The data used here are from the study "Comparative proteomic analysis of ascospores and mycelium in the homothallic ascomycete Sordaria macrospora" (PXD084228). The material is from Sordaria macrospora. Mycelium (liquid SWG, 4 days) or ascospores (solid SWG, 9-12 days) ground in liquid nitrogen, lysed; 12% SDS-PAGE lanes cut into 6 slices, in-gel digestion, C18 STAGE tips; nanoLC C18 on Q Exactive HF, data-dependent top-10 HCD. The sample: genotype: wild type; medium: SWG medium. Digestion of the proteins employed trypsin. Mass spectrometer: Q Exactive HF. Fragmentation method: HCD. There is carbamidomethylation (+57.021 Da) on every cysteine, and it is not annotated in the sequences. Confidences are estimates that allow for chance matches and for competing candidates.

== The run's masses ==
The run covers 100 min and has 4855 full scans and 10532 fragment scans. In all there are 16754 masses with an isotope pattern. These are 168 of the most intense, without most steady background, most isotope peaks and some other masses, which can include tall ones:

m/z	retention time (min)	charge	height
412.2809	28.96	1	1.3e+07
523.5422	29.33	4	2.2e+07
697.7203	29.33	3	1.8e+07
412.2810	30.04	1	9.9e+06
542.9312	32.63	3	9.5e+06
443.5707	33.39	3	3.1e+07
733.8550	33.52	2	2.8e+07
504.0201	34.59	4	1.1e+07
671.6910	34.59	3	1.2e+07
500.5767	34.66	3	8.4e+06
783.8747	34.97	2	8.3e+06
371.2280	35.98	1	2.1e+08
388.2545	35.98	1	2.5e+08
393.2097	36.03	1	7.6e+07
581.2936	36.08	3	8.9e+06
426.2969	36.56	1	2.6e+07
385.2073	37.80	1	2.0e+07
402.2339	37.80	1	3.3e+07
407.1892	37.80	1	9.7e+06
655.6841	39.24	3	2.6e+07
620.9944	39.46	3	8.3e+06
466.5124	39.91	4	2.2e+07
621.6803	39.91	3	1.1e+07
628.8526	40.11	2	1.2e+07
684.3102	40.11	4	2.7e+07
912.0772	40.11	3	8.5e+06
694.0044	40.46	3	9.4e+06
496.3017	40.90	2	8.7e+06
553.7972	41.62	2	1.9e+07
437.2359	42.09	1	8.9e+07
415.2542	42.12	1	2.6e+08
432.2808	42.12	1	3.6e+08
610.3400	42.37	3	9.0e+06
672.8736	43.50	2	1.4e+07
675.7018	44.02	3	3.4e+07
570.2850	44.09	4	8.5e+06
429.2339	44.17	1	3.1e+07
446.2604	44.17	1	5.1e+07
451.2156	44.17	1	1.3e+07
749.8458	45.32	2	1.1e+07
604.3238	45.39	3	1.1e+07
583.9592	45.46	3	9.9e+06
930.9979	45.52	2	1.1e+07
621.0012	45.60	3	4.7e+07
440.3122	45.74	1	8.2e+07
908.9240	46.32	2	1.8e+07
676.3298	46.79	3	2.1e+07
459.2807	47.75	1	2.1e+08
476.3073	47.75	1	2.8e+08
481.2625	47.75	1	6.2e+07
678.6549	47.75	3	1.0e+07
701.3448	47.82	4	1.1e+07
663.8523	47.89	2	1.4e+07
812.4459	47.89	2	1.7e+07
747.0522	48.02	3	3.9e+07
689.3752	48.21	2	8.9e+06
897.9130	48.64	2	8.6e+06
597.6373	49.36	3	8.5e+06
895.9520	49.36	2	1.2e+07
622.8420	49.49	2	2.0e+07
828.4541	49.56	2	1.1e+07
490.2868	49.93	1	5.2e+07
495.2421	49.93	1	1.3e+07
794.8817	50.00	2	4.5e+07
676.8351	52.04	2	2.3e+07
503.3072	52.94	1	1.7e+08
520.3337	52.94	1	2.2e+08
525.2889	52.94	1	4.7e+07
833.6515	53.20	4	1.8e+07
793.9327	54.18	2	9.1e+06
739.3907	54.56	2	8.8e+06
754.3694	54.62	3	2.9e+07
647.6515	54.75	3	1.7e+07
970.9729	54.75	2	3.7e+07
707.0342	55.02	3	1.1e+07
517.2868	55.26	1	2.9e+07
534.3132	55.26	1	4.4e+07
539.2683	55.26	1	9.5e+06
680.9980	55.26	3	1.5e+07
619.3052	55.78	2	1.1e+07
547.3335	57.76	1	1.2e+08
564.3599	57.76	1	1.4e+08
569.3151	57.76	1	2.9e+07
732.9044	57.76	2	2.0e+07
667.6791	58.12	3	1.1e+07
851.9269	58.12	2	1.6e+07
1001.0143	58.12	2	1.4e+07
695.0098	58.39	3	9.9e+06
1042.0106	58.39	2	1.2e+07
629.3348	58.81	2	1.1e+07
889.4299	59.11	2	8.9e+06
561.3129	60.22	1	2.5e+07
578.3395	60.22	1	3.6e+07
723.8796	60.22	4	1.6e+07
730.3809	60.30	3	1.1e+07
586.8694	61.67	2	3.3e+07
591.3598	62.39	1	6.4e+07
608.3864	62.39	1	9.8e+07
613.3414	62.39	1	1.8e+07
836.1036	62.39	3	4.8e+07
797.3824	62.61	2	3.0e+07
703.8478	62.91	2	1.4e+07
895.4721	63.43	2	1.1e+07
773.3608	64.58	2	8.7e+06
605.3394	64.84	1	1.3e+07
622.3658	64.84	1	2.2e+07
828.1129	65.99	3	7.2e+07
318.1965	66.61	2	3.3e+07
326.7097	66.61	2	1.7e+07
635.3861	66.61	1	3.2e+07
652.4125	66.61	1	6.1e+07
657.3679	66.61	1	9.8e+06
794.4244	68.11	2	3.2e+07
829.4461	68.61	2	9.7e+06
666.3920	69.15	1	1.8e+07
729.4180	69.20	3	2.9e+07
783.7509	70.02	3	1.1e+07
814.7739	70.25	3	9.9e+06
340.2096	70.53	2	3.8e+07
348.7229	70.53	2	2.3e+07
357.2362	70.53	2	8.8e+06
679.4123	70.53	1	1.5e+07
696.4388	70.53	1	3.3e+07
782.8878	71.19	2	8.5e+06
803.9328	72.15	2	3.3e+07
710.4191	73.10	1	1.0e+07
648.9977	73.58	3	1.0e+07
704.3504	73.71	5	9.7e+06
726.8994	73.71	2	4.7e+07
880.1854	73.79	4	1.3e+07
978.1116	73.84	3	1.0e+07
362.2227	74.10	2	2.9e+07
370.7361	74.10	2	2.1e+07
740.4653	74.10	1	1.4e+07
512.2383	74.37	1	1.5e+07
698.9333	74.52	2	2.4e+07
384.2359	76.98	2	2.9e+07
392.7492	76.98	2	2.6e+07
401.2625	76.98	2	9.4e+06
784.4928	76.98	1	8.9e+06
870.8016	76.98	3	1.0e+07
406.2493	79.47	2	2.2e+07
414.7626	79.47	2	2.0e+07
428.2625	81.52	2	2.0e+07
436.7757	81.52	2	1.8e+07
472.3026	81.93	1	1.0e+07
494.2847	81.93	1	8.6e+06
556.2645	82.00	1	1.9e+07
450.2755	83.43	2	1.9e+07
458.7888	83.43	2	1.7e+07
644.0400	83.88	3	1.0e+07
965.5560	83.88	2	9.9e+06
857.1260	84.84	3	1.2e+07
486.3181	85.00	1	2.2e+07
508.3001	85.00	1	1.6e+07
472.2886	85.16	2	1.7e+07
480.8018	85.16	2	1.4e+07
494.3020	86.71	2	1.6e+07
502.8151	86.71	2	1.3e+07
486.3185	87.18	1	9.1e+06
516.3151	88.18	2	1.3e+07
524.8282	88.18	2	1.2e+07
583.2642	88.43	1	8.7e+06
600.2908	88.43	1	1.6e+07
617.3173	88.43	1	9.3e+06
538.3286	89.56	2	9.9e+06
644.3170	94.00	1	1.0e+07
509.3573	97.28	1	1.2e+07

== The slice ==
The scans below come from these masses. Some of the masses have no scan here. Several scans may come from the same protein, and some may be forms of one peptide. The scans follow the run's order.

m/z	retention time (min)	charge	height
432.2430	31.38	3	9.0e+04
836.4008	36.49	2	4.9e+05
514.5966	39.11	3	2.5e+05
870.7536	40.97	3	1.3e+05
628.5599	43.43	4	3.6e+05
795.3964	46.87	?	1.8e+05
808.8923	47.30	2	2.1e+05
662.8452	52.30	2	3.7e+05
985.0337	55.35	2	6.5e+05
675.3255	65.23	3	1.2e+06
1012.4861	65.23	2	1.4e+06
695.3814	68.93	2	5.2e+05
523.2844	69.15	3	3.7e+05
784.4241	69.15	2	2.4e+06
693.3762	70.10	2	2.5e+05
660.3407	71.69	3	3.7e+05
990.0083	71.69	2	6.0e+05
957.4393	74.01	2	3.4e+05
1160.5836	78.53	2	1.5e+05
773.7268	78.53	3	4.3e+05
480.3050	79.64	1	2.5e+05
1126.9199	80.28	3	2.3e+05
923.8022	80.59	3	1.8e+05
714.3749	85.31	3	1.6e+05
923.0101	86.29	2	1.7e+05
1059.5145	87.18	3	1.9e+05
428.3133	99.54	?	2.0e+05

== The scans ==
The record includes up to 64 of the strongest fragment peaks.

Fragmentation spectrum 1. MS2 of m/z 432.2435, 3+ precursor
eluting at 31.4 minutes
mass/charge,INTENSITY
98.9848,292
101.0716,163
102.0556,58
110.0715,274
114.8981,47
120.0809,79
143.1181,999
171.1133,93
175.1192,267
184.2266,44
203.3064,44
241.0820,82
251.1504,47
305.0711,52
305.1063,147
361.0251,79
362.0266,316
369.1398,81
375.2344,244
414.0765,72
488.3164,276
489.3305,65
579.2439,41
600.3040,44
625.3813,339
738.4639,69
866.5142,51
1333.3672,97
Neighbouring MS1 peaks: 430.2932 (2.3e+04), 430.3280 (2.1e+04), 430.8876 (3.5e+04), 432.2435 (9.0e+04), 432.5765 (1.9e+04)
Ions assigned: imm(Q) at 101.07, imm(E) at 102.06, imm(H) at 110.07, a2 at 143.12, b2 at 171.11, y1 at 175.12, int(IH) at 251.15, y3 at 375.23, y4 at 488.32, y5 at 625.38, y6 at 738.46, y7 at 866.51
Plausible peptides:
1. GLEEQIHLTVR (confidence 99%)

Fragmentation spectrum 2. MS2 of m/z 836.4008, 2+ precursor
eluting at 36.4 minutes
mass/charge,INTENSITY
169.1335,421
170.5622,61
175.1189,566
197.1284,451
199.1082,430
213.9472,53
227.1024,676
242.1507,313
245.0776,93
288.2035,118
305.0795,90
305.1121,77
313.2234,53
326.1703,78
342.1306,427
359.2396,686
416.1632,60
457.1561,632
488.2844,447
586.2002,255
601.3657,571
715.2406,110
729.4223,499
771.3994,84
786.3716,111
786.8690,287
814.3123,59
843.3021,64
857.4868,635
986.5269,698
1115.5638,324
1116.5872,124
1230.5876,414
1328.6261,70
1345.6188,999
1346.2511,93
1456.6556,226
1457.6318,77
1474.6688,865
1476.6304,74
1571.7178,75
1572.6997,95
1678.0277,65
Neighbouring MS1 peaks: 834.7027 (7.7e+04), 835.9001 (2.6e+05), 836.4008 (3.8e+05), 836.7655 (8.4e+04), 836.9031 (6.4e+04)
Ions assigned: no ion series assigned
Plausible peptides: not identified

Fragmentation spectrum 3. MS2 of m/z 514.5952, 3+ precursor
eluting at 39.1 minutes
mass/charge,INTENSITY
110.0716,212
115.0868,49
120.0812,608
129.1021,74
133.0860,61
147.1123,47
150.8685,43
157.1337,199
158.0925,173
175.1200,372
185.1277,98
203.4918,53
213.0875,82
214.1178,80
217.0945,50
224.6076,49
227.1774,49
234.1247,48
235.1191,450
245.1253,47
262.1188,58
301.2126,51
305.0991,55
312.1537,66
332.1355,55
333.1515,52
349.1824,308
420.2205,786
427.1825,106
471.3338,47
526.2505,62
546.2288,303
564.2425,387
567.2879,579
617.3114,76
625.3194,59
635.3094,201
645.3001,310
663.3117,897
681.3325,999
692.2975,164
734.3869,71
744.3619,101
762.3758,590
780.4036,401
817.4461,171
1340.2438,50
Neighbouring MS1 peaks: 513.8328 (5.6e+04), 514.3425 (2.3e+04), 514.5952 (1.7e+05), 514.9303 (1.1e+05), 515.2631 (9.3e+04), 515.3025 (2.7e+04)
Ions assigned: imm(H) at 110.07, imm(F) at 120.08, y1-NH3 at 158.09, y1 at 175.12, int(PD) at 213.09, int(VN) at 214.12, int(NF-CO) at 234.12, b2 at 235.12, y2-NH3 at 245.13, int(NF) at 262.12, int(PDV) at 312.15, b3-H2O at 332.14, y3 at 349.18, y4 at 420.22, int(PDVD) at 427.18, int(PDVDV) at 526.25, b5-H2O at 546.23, b5 at 564.24, y5 at 567.29, int(PDVDVV) at 625.32, b6-H2O at 645.30, b6 at 663.31, y6 at 681.33, a7 at 734.39, b7-H2O at 744.36, b7 at 762.38, y7 at 780.40
Plausible peptides:
1. HPDVDVVVNFASSR (confidence 99%)

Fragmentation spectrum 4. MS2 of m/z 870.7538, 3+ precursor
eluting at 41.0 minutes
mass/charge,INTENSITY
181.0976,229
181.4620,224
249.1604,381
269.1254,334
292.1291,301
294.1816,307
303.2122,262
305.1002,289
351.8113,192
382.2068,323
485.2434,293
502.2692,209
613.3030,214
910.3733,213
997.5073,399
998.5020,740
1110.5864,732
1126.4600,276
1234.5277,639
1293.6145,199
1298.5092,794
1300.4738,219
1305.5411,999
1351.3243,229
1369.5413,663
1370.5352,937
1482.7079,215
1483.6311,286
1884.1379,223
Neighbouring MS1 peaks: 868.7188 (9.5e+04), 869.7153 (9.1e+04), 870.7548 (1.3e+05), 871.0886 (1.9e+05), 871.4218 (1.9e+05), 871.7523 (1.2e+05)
Ions assigned: int(YQ) at 292.13, y2 at 303.21, b4 at 502.27, b9-H2O at 997.51, b10-H2O at 1110.59, y9 at 1126.46, y11 at 1298.51, y12-CH4SO at 1305.54, y12 at 1369.54, y12 iso1 at 1370.54
Plausible peptides:
1. QPLYQVNATLIAGDSEEDSM(+15.99)EKR (confidence 60%)

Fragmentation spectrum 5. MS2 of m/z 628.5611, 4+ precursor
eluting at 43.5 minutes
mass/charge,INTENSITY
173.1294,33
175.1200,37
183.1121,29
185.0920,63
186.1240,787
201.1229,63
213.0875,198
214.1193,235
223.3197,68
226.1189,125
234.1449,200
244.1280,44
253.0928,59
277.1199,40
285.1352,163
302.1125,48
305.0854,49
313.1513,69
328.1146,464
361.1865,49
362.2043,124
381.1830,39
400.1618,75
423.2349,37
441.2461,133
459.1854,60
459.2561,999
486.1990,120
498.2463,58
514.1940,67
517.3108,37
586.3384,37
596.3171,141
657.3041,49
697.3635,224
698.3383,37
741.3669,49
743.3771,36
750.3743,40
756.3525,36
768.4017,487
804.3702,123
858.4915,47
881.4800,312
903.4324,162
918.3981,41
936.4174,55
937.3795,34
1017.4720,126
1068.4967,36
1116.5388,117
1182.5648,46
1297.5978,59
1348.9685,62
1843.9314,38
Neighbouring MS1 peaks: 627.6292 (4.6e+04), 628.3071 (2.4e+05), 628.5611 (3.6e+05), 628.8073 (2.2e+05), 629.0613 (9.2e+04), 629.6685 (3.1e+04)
Ions assigned: int(PD-CO) at 185.09, a2 at 186.12, int(PD) at 213.09, b2 at 214.12, int(PGA) at 226.12, y2 at 234.14, int(DK) at 244.13, int(HD) at 253.09, int(FE) at 277.12, int(FH) at 285.14, int(DW) at 302.11, int(PGAS) at 313.15, int(PDD) at 328.11, b3 at 361.19, y4 at 362.20, int(FHD) at 400.16, int(LATH) at 423.23, y9++ at 441.25, y5 at 459.26, b4 at 498.25, int(PDDW) at 514.19, y6 at 596.32, y7 at 697.36, b6 at 741.37, y8 at 768.40, y9 at 881.48, b8 at 1017.47, b9 at 1116.54, b21++ at 1182.56
Plausible peptides:
1. NVFHDKFEVPDDWLATHPGASK picked at isotope +1 (confidence 99%)

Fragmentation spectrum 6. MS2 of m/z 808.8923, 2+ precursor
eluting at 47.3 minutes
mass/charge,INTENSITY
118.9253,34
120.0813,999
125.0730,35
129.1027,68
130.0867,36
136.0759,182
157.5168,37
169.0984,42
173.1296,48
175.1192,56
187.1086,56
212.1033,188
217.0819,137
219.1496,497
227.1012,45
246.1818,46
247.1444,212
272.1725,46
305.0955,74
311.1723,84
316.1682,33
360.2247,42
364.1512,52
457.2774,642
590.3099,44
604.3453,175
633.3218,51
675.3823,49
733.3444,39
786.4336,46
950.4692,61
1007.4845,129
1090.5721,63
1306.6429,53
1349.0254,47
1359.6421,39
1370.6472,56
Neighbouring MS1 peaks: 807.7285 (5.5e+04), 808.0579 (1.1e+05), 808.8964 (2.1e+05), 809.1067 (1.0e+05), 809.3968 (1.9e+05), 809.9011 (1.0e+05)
Ions assigned: imm(F) at 120.08, y1-H2O at 129.10, y1-NH3 at 130.09, int(VS-H2O) at 169.10, int(VS) at 187.11, int(PN) at 212.10, int(SE) at 217.08, a2 at 219.15, y2 at 246.18, b2 at 247.14, int(PNV) at 311.17, b3-H2O at 316.17, y3 at 360.22, int(SEF) at 364.15, y4 at 457.28, y5 at 604.35, y6 at 675.38, y8 at 950.47, y10-CH4SO at 1090.57, y12-CH4SO at 1306.64, y12 at 1370.65
Plausible peptides:
1. FVSEFGM(+15.99)QAFPNVK (confidence 99%)

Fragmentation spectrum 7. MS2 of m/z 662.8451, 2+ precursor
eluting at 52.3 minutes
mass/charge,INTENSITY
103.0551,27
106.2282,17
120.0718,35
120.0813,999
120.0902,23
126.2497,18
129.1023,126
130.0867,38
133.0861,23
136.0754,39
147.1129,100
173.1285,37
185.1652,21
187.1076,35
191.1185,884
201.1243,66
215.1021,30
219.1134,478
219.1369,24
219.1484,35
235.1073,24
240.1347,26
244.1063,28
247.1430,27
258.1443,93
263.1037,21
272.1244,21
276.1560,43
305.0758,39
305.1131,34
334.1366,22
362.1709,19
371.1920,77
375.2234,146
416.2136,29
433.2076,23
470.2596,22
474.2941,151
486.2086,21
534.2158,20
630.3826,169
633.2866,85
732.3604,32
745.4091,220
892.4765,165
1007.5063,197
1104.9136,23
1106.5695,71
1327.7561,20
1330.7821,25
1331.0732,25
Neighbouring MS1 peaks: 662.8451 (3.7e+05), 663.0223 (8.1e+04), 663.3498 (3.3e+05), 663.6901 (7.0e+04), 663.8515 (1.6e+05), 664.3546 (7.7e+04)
Ions assigned: imm(F) at 120.08, y1-H2O at 129.10, y1-NH3 at 130.09, y1 at 147.11, int(VD-CO) at 187.11, a2 at 191.12, int(VD) at 215.10, b2 at 219.11, int(FV-CO) at 219.15, int(DF-CO) at 235.11, int(FV) at 247.14, y2-H2O at 258.14, int(DF) at 263.10, int(N(+0.98)GV) at 272.12, y2 at 276.16, int(FVD) at 362.17, int(N(+0.98)GVV) at 371.19, y3 at 375.22, b4 at 433.21, y4 at 474.29, y6 at 630.38, y7 at 745.41, y8 at 892.48, y9 at 1007.51, y10 at 1106.57
Plausible peptides:
1. AFVDFN(+0.98)GVVVEK (confidence 99%)

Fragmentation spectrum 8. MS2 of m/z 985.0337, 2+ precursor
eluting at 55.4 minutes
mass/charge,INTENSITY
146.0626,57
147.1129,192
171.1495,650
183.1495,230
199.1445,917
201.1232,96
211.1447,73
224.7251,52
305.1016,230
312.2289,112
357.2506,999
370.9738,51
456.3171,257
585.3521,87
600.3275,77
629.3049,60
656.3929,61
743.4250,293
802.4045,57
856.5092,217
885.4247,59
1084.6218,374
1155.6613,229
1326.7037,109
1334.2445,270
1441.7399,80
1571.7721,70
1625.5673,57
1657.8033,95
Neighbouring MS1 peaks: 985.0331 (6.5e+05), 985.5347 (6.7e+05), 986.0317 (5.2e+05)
Ions assigned: y1 at 147.11, a2 at 171.15, int(PI-CO) at 183.15, b2 at 199.14, int(LS) at 201.12, int(PI) at 211.14, b3 at 312.23, y3 at 357.25, y4 at 456.32, y5 at 585.35, y6 at 656.39, y7 at 743.43, y8 at 856.51, b9 at 885.42, y10 at 1084.62, y11 at 1155.66, y13 at 1326.70, y14 at 1441.74, y16 at 1657.80
Plausible peptides:
1. VVLSEDGNAVEISAEVPIK (confidence 99%)

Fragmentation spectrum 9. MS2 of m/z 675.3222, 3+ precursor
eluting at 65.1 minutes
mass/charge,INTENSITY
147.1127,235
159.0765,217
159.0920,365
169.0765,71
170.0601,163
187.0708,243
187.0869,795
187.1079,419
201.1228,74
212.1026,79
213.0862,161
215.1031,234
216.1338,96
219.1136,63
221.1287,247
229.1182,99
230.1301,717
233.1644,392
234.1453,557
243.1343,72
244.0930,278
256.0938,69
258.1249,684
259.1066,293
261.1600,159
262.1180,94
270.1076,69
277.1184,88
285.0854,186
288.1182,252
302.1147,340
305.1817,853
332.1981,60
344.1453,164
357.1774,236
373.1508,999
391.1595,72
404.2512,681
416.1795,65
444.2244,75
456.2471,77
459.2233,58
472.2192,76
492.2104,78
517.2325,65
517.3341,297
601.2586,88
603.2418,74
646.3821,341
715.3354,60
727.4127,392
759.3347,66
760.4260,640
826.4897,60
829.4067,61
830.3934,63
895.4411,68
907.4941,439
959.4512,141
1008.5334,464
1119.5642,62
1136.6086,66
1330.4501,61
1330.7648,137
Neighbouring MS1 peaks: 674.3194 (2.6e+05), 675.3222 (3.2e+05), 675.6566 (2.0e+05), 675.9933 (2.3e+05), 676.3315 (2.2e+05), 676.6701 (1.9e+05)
Ions assigned: y1 at 147.11, int(TG) at 159.08, imm(W) at 159.09, int(GE) at 187.07, int(DV-CO) at 187.11, int(VE-CO) at 201.12, int(DV) at 215.10, y2-H2O at 216.13, int(VE) at 229.12, a2 at 230.13, y2 at 234.15, int(EI) at 243.13, int(NE) at 244.09, b2 at 258.12, int(FN) at 262.12, int(ETG-H2O) at 270.11, int(ETG) at 288.12, int(WD) at 302.11, y3 at 305.18, int(DVE) at 344.15, int(NEI) at 357.18, b3 at 373.15, int(FNE) at 391.16, y4 at 404.25, int(TGEQ) at 416.18, a4 at 444.22, int(NEIV) at 456.25, b4 at 472.22, int(TFNE) at 492.21, y5 at 517.33, b5 at 601.26, y6 at 646.38, b7 at 759.33, y7 at 760.43, y8 at 907.49, y9 at 1008.53, y10-NH3 at 1119.56, y10 at 1136.61
Plausible peptides:
1. AWDVETGEQTFNEIVASK (confidence 90%)

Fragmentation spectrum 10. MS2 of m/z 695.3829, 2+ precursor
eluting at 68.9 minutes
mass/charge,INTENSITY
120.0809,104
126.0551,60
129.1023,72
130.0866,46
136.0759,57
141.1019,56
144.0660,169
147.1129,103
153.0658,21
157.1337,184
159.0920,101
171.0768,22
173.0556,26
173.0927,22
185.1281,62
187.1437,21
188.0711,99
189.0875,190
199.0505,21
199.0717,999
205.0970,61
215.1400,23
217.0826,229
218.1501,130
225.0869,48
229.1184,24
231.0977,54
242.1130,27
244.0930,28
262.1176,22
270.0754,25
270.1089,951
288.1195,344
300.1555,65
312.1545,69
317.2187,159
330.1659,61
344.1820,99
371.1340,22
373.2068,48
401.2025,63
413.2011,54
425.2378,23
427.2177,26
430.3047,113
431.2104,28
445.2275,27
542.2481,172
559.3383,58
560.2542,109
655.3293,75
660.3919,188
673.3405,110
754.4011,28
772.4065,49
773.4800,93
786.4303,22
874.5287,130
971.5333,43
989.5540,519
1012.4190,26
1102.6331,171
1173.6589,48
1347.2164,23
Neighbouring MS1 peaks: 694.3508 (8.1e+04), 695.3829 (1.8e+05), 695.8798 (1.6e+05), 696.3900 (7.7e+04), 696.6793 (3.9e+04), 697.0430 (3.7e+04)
Ions assigned: y1-H2O at 129.10, y1-NH3 at 130.09, y1 at 147.11, int(AI-CO) at 157.13, int(TA) at 173.09, int(AI) at 185.13, int(TL-CO) at 187.14, a2 at 189.09, b2-H2O at 199.07, int(TL) at 215.14, b2 at 217.08, y2 at 218.15, int(ID) at 229.12, int(TE) at 231.10, b3-H2O at 270.11, b3 at 288.12, int(AID) at 300.16, int(IDT-H2O) at 312.15, y3 at 317.22, int(IDT) at 330.17, int(LTE) at 344.18, a4 at 373.21, b4 at 401.20, y4 at 430.30, int(TLTE) at 445.23, y5 at 559.34, y6 at 660.39, y7 at 773.48, y8 at 874.53, y9-H2O at 971.53, y9 at 989.55, y10 at 1102.63, y11 at 1173.66
Plausible peptides:
1. DTAIDTLTEIVAK (confidence 99%)

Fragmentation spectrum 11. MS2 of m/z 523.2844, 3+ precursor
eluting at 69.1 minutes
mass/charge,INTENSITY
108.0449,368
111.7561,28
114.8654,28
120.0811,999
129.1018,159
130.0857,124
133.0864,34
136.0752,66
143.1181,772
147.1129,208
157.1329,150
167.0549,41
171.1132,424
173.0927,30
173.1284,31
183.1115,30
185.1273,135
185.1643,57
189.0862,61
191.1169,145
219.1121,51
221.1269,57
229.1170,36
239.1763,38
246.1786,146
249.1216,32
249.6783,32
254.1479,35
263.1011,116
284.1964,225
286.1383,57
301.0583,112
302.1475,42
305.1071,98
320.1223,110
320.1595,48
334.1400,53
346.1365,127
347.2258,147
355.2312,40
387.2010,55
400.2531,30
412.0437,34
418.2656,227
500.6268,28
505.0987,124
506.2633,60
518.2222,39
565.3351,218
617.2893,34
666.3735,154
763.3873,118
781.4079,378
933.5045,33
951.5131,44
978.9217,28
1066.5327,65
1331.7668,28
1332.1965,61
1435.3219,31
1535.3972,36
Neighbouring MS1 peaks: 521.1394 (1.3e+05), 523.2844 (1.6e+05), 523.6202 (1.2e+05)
Ions assigned: imm(F) at 120.08, y1-H2O at 129.10, y1-NH3 at 130.09, a2 at 143.12, y1 at 147.11, int(LA-CO) at 157.13, b2 at 171.11, int(AT) at 173.09, int(LA) at 185.13, int(AF-CO) at 191.12, int(AF) at 219.11, int(TF-CO) at 221.13, int(LD) at 229.12, y2 at 246.18, int(TF) at 249.12, int(FD) at 263.10, b3 at 284.20, int(DGL) at 286.14, int(TFA-H2O) at 302.15, int(FDG) at 320.12, int(TFA) at 320.16, int(AFD) at 334.14, y3 at 347.23, b4 at 355.23, y4-H2O at 400.25, y4 at 418.27, y5 at 565.34, y6 at 666.37, y7-H2O at 763.39, y7 at 781.41, y9-H2O at 933.50, y9 at 951.51, y10 at 1066.53
Plausible peptides:
1. AVLAFDGLDTFATVK (confidence 99%)

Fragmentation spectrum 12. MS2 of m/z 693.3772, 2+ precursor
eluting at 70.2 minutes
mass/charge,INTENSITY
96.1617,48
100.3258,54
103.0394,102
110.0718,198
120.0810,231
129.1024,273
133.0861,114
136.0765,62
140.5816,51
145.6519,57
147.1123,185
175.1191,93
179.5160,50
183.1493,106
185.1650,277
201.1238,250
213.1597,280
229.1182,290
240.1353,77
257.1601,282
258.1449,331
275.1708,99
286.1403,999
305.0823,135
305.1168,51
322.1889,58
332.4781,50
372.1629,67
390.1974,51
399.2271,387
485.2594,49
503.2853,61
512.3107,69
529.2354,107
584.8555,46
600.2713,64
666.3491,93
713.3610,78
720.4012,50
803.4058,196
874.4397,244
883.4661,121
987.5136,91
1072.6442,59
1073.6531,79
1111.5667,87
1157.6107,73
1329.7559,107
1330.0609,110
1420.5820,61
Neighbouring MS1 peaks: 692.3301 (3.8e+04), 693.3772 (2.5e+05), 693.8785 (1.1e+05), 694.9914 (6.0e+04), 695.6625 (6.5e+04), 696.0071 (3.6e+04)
Ions assigned: imm(H) at 110.07, y1-H2O at 129.10, imm(Y) at 136.08, y1 at 147.11, a2 at 201.12, b2 at 229.12, y2-H2O at 257.16, a3 at 258.14, y2 at 275.17, b3 at 286.14, int(IAH) at 322.19, int(AHY) at 372.16, y3 at 390.20, b4 at 399.23, y8-H2O++ at 485.26, y4 at 503.29, b5 at 512.31, y5 at 666.35, b7 at 720.40, y6 at 803.41, y7 at 874.44, b8 at 883.47, y8 at 987.51, b10 at 1111.57, y10 at 1157.61
Plausible peptides:
1. (+27.99)-SIGLIAHYLDQK (confidence 85%)

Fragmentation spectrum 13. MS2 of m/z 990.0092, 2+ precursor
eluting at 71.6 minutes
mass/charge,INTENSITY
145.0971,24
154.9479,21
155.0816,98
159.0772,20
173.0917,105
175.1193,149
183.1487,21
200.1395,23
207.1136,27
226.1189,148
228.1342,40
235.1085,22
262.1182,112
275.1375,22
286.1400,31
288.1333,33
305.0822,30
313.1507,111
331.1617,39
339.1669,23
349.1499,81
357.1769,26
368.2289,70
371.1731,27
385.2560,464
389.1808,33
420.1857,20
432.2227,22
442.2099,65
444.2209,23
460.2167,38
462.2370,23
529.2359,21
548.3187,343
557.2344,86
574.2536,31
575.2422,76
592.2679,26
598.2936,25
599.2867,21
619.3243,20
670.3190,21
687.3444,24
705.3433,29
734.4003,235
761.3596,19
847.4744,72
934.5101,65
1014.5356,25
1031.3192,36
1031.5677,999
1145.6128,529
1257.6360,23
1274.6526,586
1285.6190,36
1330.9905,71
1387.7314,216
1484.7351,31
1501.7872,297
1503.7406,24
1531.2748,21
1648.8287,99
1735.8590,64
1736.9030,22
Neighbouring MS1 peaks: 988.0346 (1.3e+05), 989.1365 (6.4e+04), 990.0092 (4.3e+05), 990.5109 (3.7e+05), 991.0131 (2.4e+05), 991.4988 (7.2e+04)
Ions assigned: a2 at 145.10, b2-H2O at 155.08, int(AS) at 159.08, b2 at 173.09, y1 at 175.12, int(NL-CO) at 200.14, int(SF-CO) at 207.11, b3-H2O at 226.12, int(NL) at 228.13, int(SF) at 235.11, int(FN) at 262.12, b4-H2O at 313.15, b4 at 331.16, int(NLE-H2O) at 339.17, int(SFN) at 349.15, int(NLE) at 357.18, y3-NH3 at 368.23, y3 at 385.26, int(ASFN) at 420.19, b5-H2O at 460.22, int(SFNL) at 462.24, y4 at 548.32, b6-H2O at 574.25, b6-NH3 at 575.24, b6 at 592.27, b7-H2O at 687.34, b7 at 705.34, y5 at 734.40, y6 at 847.47, y7 at 934.51, y8-NH3 at 1014.54, y8 at 1031.57, y9 at 1145.61, y10-NH3 at 1257.64, y10 at 1274.65, y11 at 1387.73, y12-NH3 at 1484.74, y12 at 1501.79, y13 at 1648.83, y14 at 1735.86
Plausible peptides:
1. ATASFNLENPSLWYPIR (confidence 99%)

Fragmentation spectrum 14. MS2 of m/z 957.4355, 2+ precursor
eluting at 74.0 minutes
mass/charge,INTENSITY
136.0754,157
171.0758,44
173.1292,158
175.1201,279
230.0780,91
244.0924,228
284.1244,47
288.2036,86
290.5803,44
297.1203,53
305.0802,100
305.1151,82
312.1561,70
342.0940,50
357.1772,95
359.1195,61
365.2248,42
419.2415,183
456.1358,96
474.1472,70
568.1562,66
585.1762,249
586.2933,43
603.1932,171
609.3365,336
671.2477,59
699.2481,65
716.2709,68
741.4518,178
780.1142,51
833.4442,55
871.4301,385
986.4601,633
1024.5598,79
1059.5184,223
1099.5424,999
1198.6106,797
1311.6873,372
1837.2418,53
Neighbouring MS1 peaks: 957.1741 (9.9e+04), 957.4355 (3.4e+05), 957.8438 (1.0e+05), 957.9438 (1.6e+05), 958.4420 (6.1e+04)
Ions assigned: imm(Y) at 136.08, y1 at 175.12, int(DN) at 230.08, int(NE) at 244.09, y2 at 288.20, b3-H2O at 342.09, int(NEL) at 357.18, int(DNE) at 359.12, b4-H2O at 456.14, b4 at 474.15, b5-H2O at 585.18, b5 at 603.19, y5 at 609.34, b6-NH3 at 699.25, b6 at 716.27, y7 at 871.43, y8 at 986.46, y9 at 1099.54, y10 at 1198.61, y11 at 1311.69
Plausible peptides:
1. EDDNELVIDFDSAYLR (confidence 90%)

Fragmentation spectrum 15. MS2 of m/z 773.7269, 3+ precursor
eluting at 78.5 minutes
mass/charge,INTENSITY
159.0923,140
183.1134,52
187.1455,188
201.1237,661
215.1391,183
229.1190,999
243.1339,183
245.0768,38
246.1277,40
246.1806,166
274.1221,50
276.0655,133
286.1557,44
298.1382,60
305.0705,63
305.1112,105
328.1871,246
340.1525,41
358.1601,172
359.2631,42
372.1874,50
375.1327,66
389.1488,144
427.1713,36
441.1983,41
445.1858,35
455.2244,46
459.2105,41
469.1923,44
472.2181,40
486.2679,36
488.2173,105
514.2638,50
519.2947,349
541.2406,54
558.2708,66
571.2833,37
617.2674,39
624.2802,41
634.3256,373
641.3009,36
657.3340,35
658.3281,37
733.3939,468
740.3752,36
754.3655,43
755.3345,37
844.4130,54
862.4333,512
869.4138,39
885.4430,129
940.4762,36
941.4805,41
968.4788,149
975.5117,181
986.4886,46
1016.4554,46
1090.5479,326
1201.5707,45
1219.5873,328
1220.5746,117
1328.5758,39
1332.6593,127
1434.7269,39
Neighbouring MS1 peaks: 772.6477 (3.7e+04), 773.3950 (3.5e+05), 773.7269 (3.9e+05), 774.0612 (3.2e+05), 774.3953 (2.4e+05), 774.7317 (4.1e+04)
Ions assigned: imm(W) at 159.09, int(LT-CO) at 187.15, a2 at 201.12, int(LT) at 215.14, b2 at 229.12, int(LE) at 243.13, int(ED) at 245.08, int(CL-CO) at 246.13, y2 at 246.18, int(CL) at 274.12, int(DC) at 276.07, int(VW) at 286.16, b3 at 328.19, int(LED-H2O) at 340.15, int(LED) at 358.16, y3 at 359.26, int(GSNL) at 372.19, int(VDC) at 375.13, int(DCL) at 389.15, int(TLED) at 459.21, int(EVWG) at 472.22, a4 at 486.27, int(VDCL) at 488.22, b4 at 514.26, y4 at 519.29, b5 at 571.28, y5 at 634.33, b6 at 658.33, y6 at 733.39, b7-H2O at 754.37, b7-NH3 at 755.33, y7-H2O at 844.41, y7 at 862.43, b8 at 885.44, b9-H2O at 968.48, y8 at 975.51, b9 at 986.49, y9 at 1090.55, y10-H2O at 1201.57, y10 at 1219.59, y11 at 1332.66
Plausible peptides:
1. VEVWGSNLTLEDLEVDCLVK picked at isotope +1 (confidence 99%)

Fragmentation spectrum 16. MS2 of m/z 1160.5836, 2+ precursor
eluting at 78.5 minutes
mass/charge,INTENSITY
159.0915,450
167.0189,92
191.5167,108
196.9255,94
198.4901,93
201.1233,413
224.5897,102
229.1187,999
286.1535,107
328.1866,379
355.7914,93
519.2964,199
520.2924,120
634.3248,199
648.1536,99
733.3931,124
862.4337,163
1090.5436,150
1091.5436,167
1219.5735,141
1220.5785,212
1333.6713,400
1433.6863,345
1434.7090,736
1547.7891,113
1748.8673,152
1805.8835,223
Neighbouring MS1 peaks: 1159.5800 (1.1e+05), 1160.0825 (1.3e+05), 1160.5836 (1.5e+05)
Ions assigned: imm(W) at 159.09, a2 at 201.12, b2 at 229.12, int(VW) at 286.15, b3 at 328.19, y4 at 519.30, y5 at 634.32, y6 at 733.39, y7 at 862.43, y9 at 1090.54, y9 iso1 at 1091.54, y15 at 1748.87, y16 at 1805.88
Plausible peptides:
1. VEVWGSN(+0.98)LTLEDLEVDCLVK picked at isotope +1 (confidence 90%)

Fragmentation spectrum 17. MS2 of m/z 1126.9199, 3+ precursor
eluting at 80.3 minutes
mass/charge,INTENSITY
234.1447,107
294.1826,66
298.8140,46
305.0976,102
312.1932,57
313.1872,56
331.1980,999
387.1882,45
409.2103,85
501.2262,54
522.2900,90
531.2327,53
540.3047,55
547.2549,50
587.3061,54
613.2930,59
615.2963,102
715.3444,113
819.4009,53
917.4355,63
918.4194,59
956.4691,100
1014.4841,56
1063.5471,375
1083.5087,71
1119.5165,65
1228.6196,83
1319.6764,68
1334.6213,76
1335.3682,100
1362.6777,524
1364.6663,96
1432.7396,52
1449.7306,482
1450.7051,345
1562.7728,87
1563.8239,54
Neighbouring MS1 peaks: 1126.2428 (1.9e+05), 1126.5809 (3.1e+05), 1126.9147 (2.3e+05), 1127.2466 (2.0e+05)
Ions assigned: no ion series assigned
Plausible peptides: no peptide assigned

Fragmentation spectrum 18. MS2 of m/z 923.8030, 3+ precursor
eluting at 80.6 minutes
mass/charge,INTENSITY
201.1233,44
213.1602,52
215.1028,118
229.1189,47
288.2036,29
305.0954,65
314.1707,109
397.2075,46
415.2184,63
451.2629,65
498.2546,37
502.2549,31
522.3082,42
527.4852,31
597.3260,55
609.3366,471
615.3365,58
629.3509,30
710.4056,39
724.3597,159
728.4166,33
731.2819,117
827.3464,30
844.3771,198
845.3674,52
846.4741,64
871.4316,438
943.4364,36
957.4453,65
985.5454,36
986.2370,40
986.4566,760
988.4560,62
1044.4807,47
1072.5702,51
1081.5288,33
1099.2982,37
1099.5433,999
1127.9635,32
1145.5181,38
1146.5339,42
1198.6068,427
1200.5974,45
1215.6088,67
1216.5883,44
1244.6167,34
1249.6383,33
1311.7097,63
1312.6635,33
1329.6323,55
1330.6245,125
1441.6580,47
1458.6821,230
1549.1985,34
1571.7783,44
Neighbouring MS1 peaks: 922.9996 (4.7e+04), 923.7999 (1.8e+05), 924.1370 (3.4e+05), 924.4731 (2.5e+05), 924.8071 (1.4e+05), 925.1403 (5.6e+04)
Relative to scan 14, the neutral mass is about 855.53 Da heavier. Recurring here: scan 14's y2, y5, y7, y8, y9, y10 and y11. Shifted by that mass: scan 14's b6 to 1571.78 (b14 here).
Ions assigned: int(VT) at 201.12, int(LV) at 213.16, b2 at 215.10, int(ID) at 229.12, y2 at 288.20, b3 at 314.17, b4-H2O at 397.21, b4 at 415.22, y3 at 451.26, b5 at 502.25, y4 at 522.31, b6-H2O at 597.33, y5 at 609.34, b6 at 615.34, b7-H2O at 710.41, y6 at 724.36, b7 at 728.42, y7 at 871.43, y16++ at 957.45, b9 at 985.55, y8 at 986.46, y9-H2O at 1081.53, y9 at 1099.54, y10 at 1198.61, b11 at 1215.61, y11 at 1311.71, b12 at 1329.63, b13-NH3 at 1441.66, b13 at 1458.68, b14 at 1571.78
Plausible peptides:
1. VDVTSLLKEDDNELVIDFDSAYLR (confidence 99%)

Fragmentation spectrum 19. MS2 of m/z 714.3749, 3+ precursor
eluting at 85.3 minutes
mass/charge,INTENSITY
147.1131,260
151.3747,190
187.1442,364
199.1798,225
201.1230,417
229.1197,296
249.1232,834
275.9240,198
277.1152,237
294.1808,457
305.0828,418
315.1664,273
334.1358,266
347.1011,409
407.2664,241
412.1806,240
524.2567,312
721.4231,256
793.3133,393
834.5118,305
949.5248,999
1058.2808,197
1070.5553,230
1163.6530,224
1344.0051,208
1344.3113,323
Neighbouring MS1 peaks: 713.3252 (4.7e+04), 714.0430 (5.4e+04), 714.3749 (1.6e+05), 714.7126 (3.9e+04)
Ions assigned: y1 at 147.11, int(SL) at 201.12, int(DL) at 229.12, a2 at 249.12, b2 at 277.12, y2 at 294.18, int(LNS) at 315.17, b3 at 334.14, int(CAD) at 347.10, y3 at 407.27, y6 at 721.42, b7 at 793.31, y7 at 834.51, y8 at 949.52, precursor++ at 1070.56, y10 at 1163.65
Plausible peptides:
1. FEGICADLATIDLNSLLFK picked at isotope +1 (confidence 99%)

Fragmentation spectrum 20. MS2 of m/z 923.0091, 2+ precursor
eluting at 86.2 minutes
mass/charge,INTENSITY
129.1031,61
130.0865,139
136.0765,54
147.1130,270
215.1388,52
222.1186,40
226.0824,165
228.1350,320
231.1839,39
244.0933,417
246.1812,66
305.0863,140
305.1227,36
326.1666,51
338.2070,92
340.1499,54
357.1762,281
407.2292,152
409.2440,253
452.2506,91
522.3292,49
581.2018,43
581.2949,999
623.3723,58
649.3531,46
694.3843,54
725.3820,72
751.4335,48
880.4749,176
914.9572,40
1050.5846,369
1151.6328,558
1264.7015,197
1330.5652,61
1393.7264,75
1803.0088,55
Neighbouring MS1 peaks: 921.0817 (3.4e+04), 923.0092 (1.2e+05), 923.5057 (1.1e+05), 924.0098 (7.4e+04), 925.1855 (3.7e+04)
Ions assigned: y1-H2O at 129.10, y1-NH3 at 130.09, imm(Y) at 136.08, y1 at 147.11, int(IT) at 215.14, int(NE-H2O) at 226.08, int(LN) at 228.14, int(NE) at 244.09, y2 at 246.18, b3 at 338.21, int(LNE) at 357.18, y3 at 409.24, b4 at 452.25, y4 at 522.33, b5 at 581.29, y5 at 623.37, b6 at 694.38, y6 at 751.43, y7 at 880.47, y9 at 1050.58, y10 at 1151.63, y11 at 1264.70
Plausible peptides:
1. (-17.03)-QILNEITGLEQTIYVK (confidence 99%)

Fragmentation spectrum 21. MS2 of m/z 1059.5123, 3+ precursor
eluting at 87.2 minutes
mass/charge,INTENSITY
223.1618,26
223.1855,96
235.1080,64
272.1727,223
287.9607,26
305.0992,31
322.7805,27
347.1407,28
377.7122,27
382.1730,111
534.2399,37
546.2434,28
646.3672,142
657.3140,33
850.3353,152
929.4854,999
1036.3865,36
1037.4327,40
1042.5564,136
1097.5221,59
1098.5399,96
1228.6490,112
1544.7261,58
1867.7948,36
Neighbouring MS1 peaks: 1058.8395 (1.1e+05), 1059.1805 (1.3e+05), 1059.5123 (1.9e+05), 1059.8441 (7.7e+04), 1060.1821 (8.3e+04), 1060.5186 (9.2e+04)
Ions assigned: b2 at 235.11, y2 at 272.17, b3 at 382.17, int(PLYC) at 534.24, y5 at 646.37, b5 at 657.31, y8 at 929.49, y9 at 1042.56, b9 at 1098.54, y10 at 1228.65, y14 at 1544.73
Plausible peptides:
1. SFFFQVN(+0.98)NIPLYCGGSDWIPADNFIPR picked at isotope +1 (confidence 40%)
2. SFFFQVNN(+0.98)IPLYCGGSDWIPADNFIPR picked at isotope +1 (confidence 30%)
3. SFFFQVNNIPLYCGGSDWIPADNFIPR picked at isotope +2 (confidence 15%)
The 1 Da shift has two readings: isotope or deamidation.

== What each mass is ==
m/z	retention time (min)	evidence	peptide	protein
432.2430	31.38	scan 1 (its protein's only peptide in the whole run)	GLEEQIHLTVR	SPX domain-containing protein (A0A8S8ZVU0) (rests on one peptide)
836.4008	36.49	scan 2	unassigned	-
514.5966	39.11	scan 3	HPDVDVVVNFASSR	acl1
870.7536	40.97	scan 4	QPLYQVNATLIAGDSEEDSM(+15.99)EKR (uncertain)	Beta-mannosidase B (A0A8S8ZWR7), if the peptide is right
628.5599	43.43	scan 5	NVFHDKFEVPDDWLATHPGASK picked at isotope +1	Trehalase (A0A8S8ZK28)
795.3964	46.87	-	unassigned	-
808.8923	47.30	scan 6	FVSEFGM(+15.99)QAFPNVK	Beta-mannosidase B (A0A8S8ZWR7)
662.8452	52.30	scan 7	AFVDFN(+0.98)GVVVEK	Trehalase (A0A8S8ZK28)
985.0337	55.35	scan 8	VVLSEDGNAVEISAEVPIK	Beta-mannosidase B (A0A8S8ZWR7)
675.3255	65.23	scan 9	AWDVETGEQTFNEIVASK	Beta-mannosidase B (A0A8S8ZWR7)
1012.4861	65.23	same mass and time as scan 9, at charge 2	AWDVETGEQTFNEIVASK	Beta-mannosidase B (A0A8S8ZWR7)
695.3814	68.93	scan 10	DTAIDTLTEIVAK	Exportin-T (A0A8S8ZLK7)
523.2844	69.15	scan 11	AVLAFDGLDTFATVK	Beta-mannosidase B (A0A8S8ZWR7)
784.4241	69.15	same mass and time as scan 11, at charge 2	AVLAFDGLDTFATVK	Beta-mannosidase B (A0A8S8ZWR7)
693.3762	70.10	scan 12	(+27.99)-SIGLIAHYLDQK	acl1
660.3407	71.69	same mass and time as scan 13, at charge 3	ATASFNLENPSLWYPIR	Beta-mannosidase B (A0A8S8ZWR7)
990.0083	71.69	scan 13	ATASFNLENPSLWYPIR	Beta-mannosidase B (A0A8S8ZWR7)
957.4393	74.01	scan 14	EDDNELVIDFDSAYLR	Beta-mannosidase B (A0A8S8ZWR7)
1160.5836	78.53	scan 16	VEVWGSN(+0.98)LTLEDLEVDCLVK picked at isotope +1	Beta-mannosidase B (A0A8S8ZWR7)
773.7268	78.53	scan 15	VEVWGSNLTLEDLEVDCLVK picked at isotope +1	Beta-mannosidase B (A0A8S8ZWR7)
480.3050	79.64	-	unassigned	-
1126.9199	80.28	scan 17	unassigned	-
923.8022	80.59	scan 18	VDVTSLLKEDDNELVIDFDSAYLR	Beta-mannosidase B (A0A8S8ZWR7)
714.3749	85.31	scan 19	FEGICADLATIDLNSLLFK picked at isotope +1	Trehalase (A0A8S8ZK28)
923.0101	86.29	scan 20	(-17.03)-QILNEITGLEQTIYVK	Exportin-T (A0A8S8ZLK7)
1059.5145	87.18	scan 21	SFFFQVN(+0.98)NIPLYCGGSDWIPADNFIPR picked at isotope +1 (uncertain)	Beta-mannosidase B (A0A8S8ZWR7)
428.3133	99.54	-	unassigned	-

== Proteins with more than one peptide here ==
- Scans 3 and 12: 2 peptides of ATP citrate synthase (acl1, A0A8S8ZNB4). These scans cover residues 123-136 and 626-637 of its 674 residues.
- Scans 5, 7 and 19: 3 peptides of Trehalase (SMACR_04377, A0A8S8ZK28). These scans cover residues 466-484, 495-516 and 655-666 of its 744 residues.
- Scans 6, 8, 9, 11, 13, 14, 15, 16, 18 and 21: 9 peptides of Beta-mannosidase B (SMACR_01576, A0A8S8ZWR7). These scans cover residues 82-96, 114-137, 249-265, 311-337, 521-534, 685-722 and 791-809 of its 857 residues. Scan 4 may belong here too.
- Scans 10 and 20: 2 peptides of Exportin-T (SMACR_02296, A0A8S8ZLK7). These scans cover residues 261-273 and 962-977 of its 1026 residues.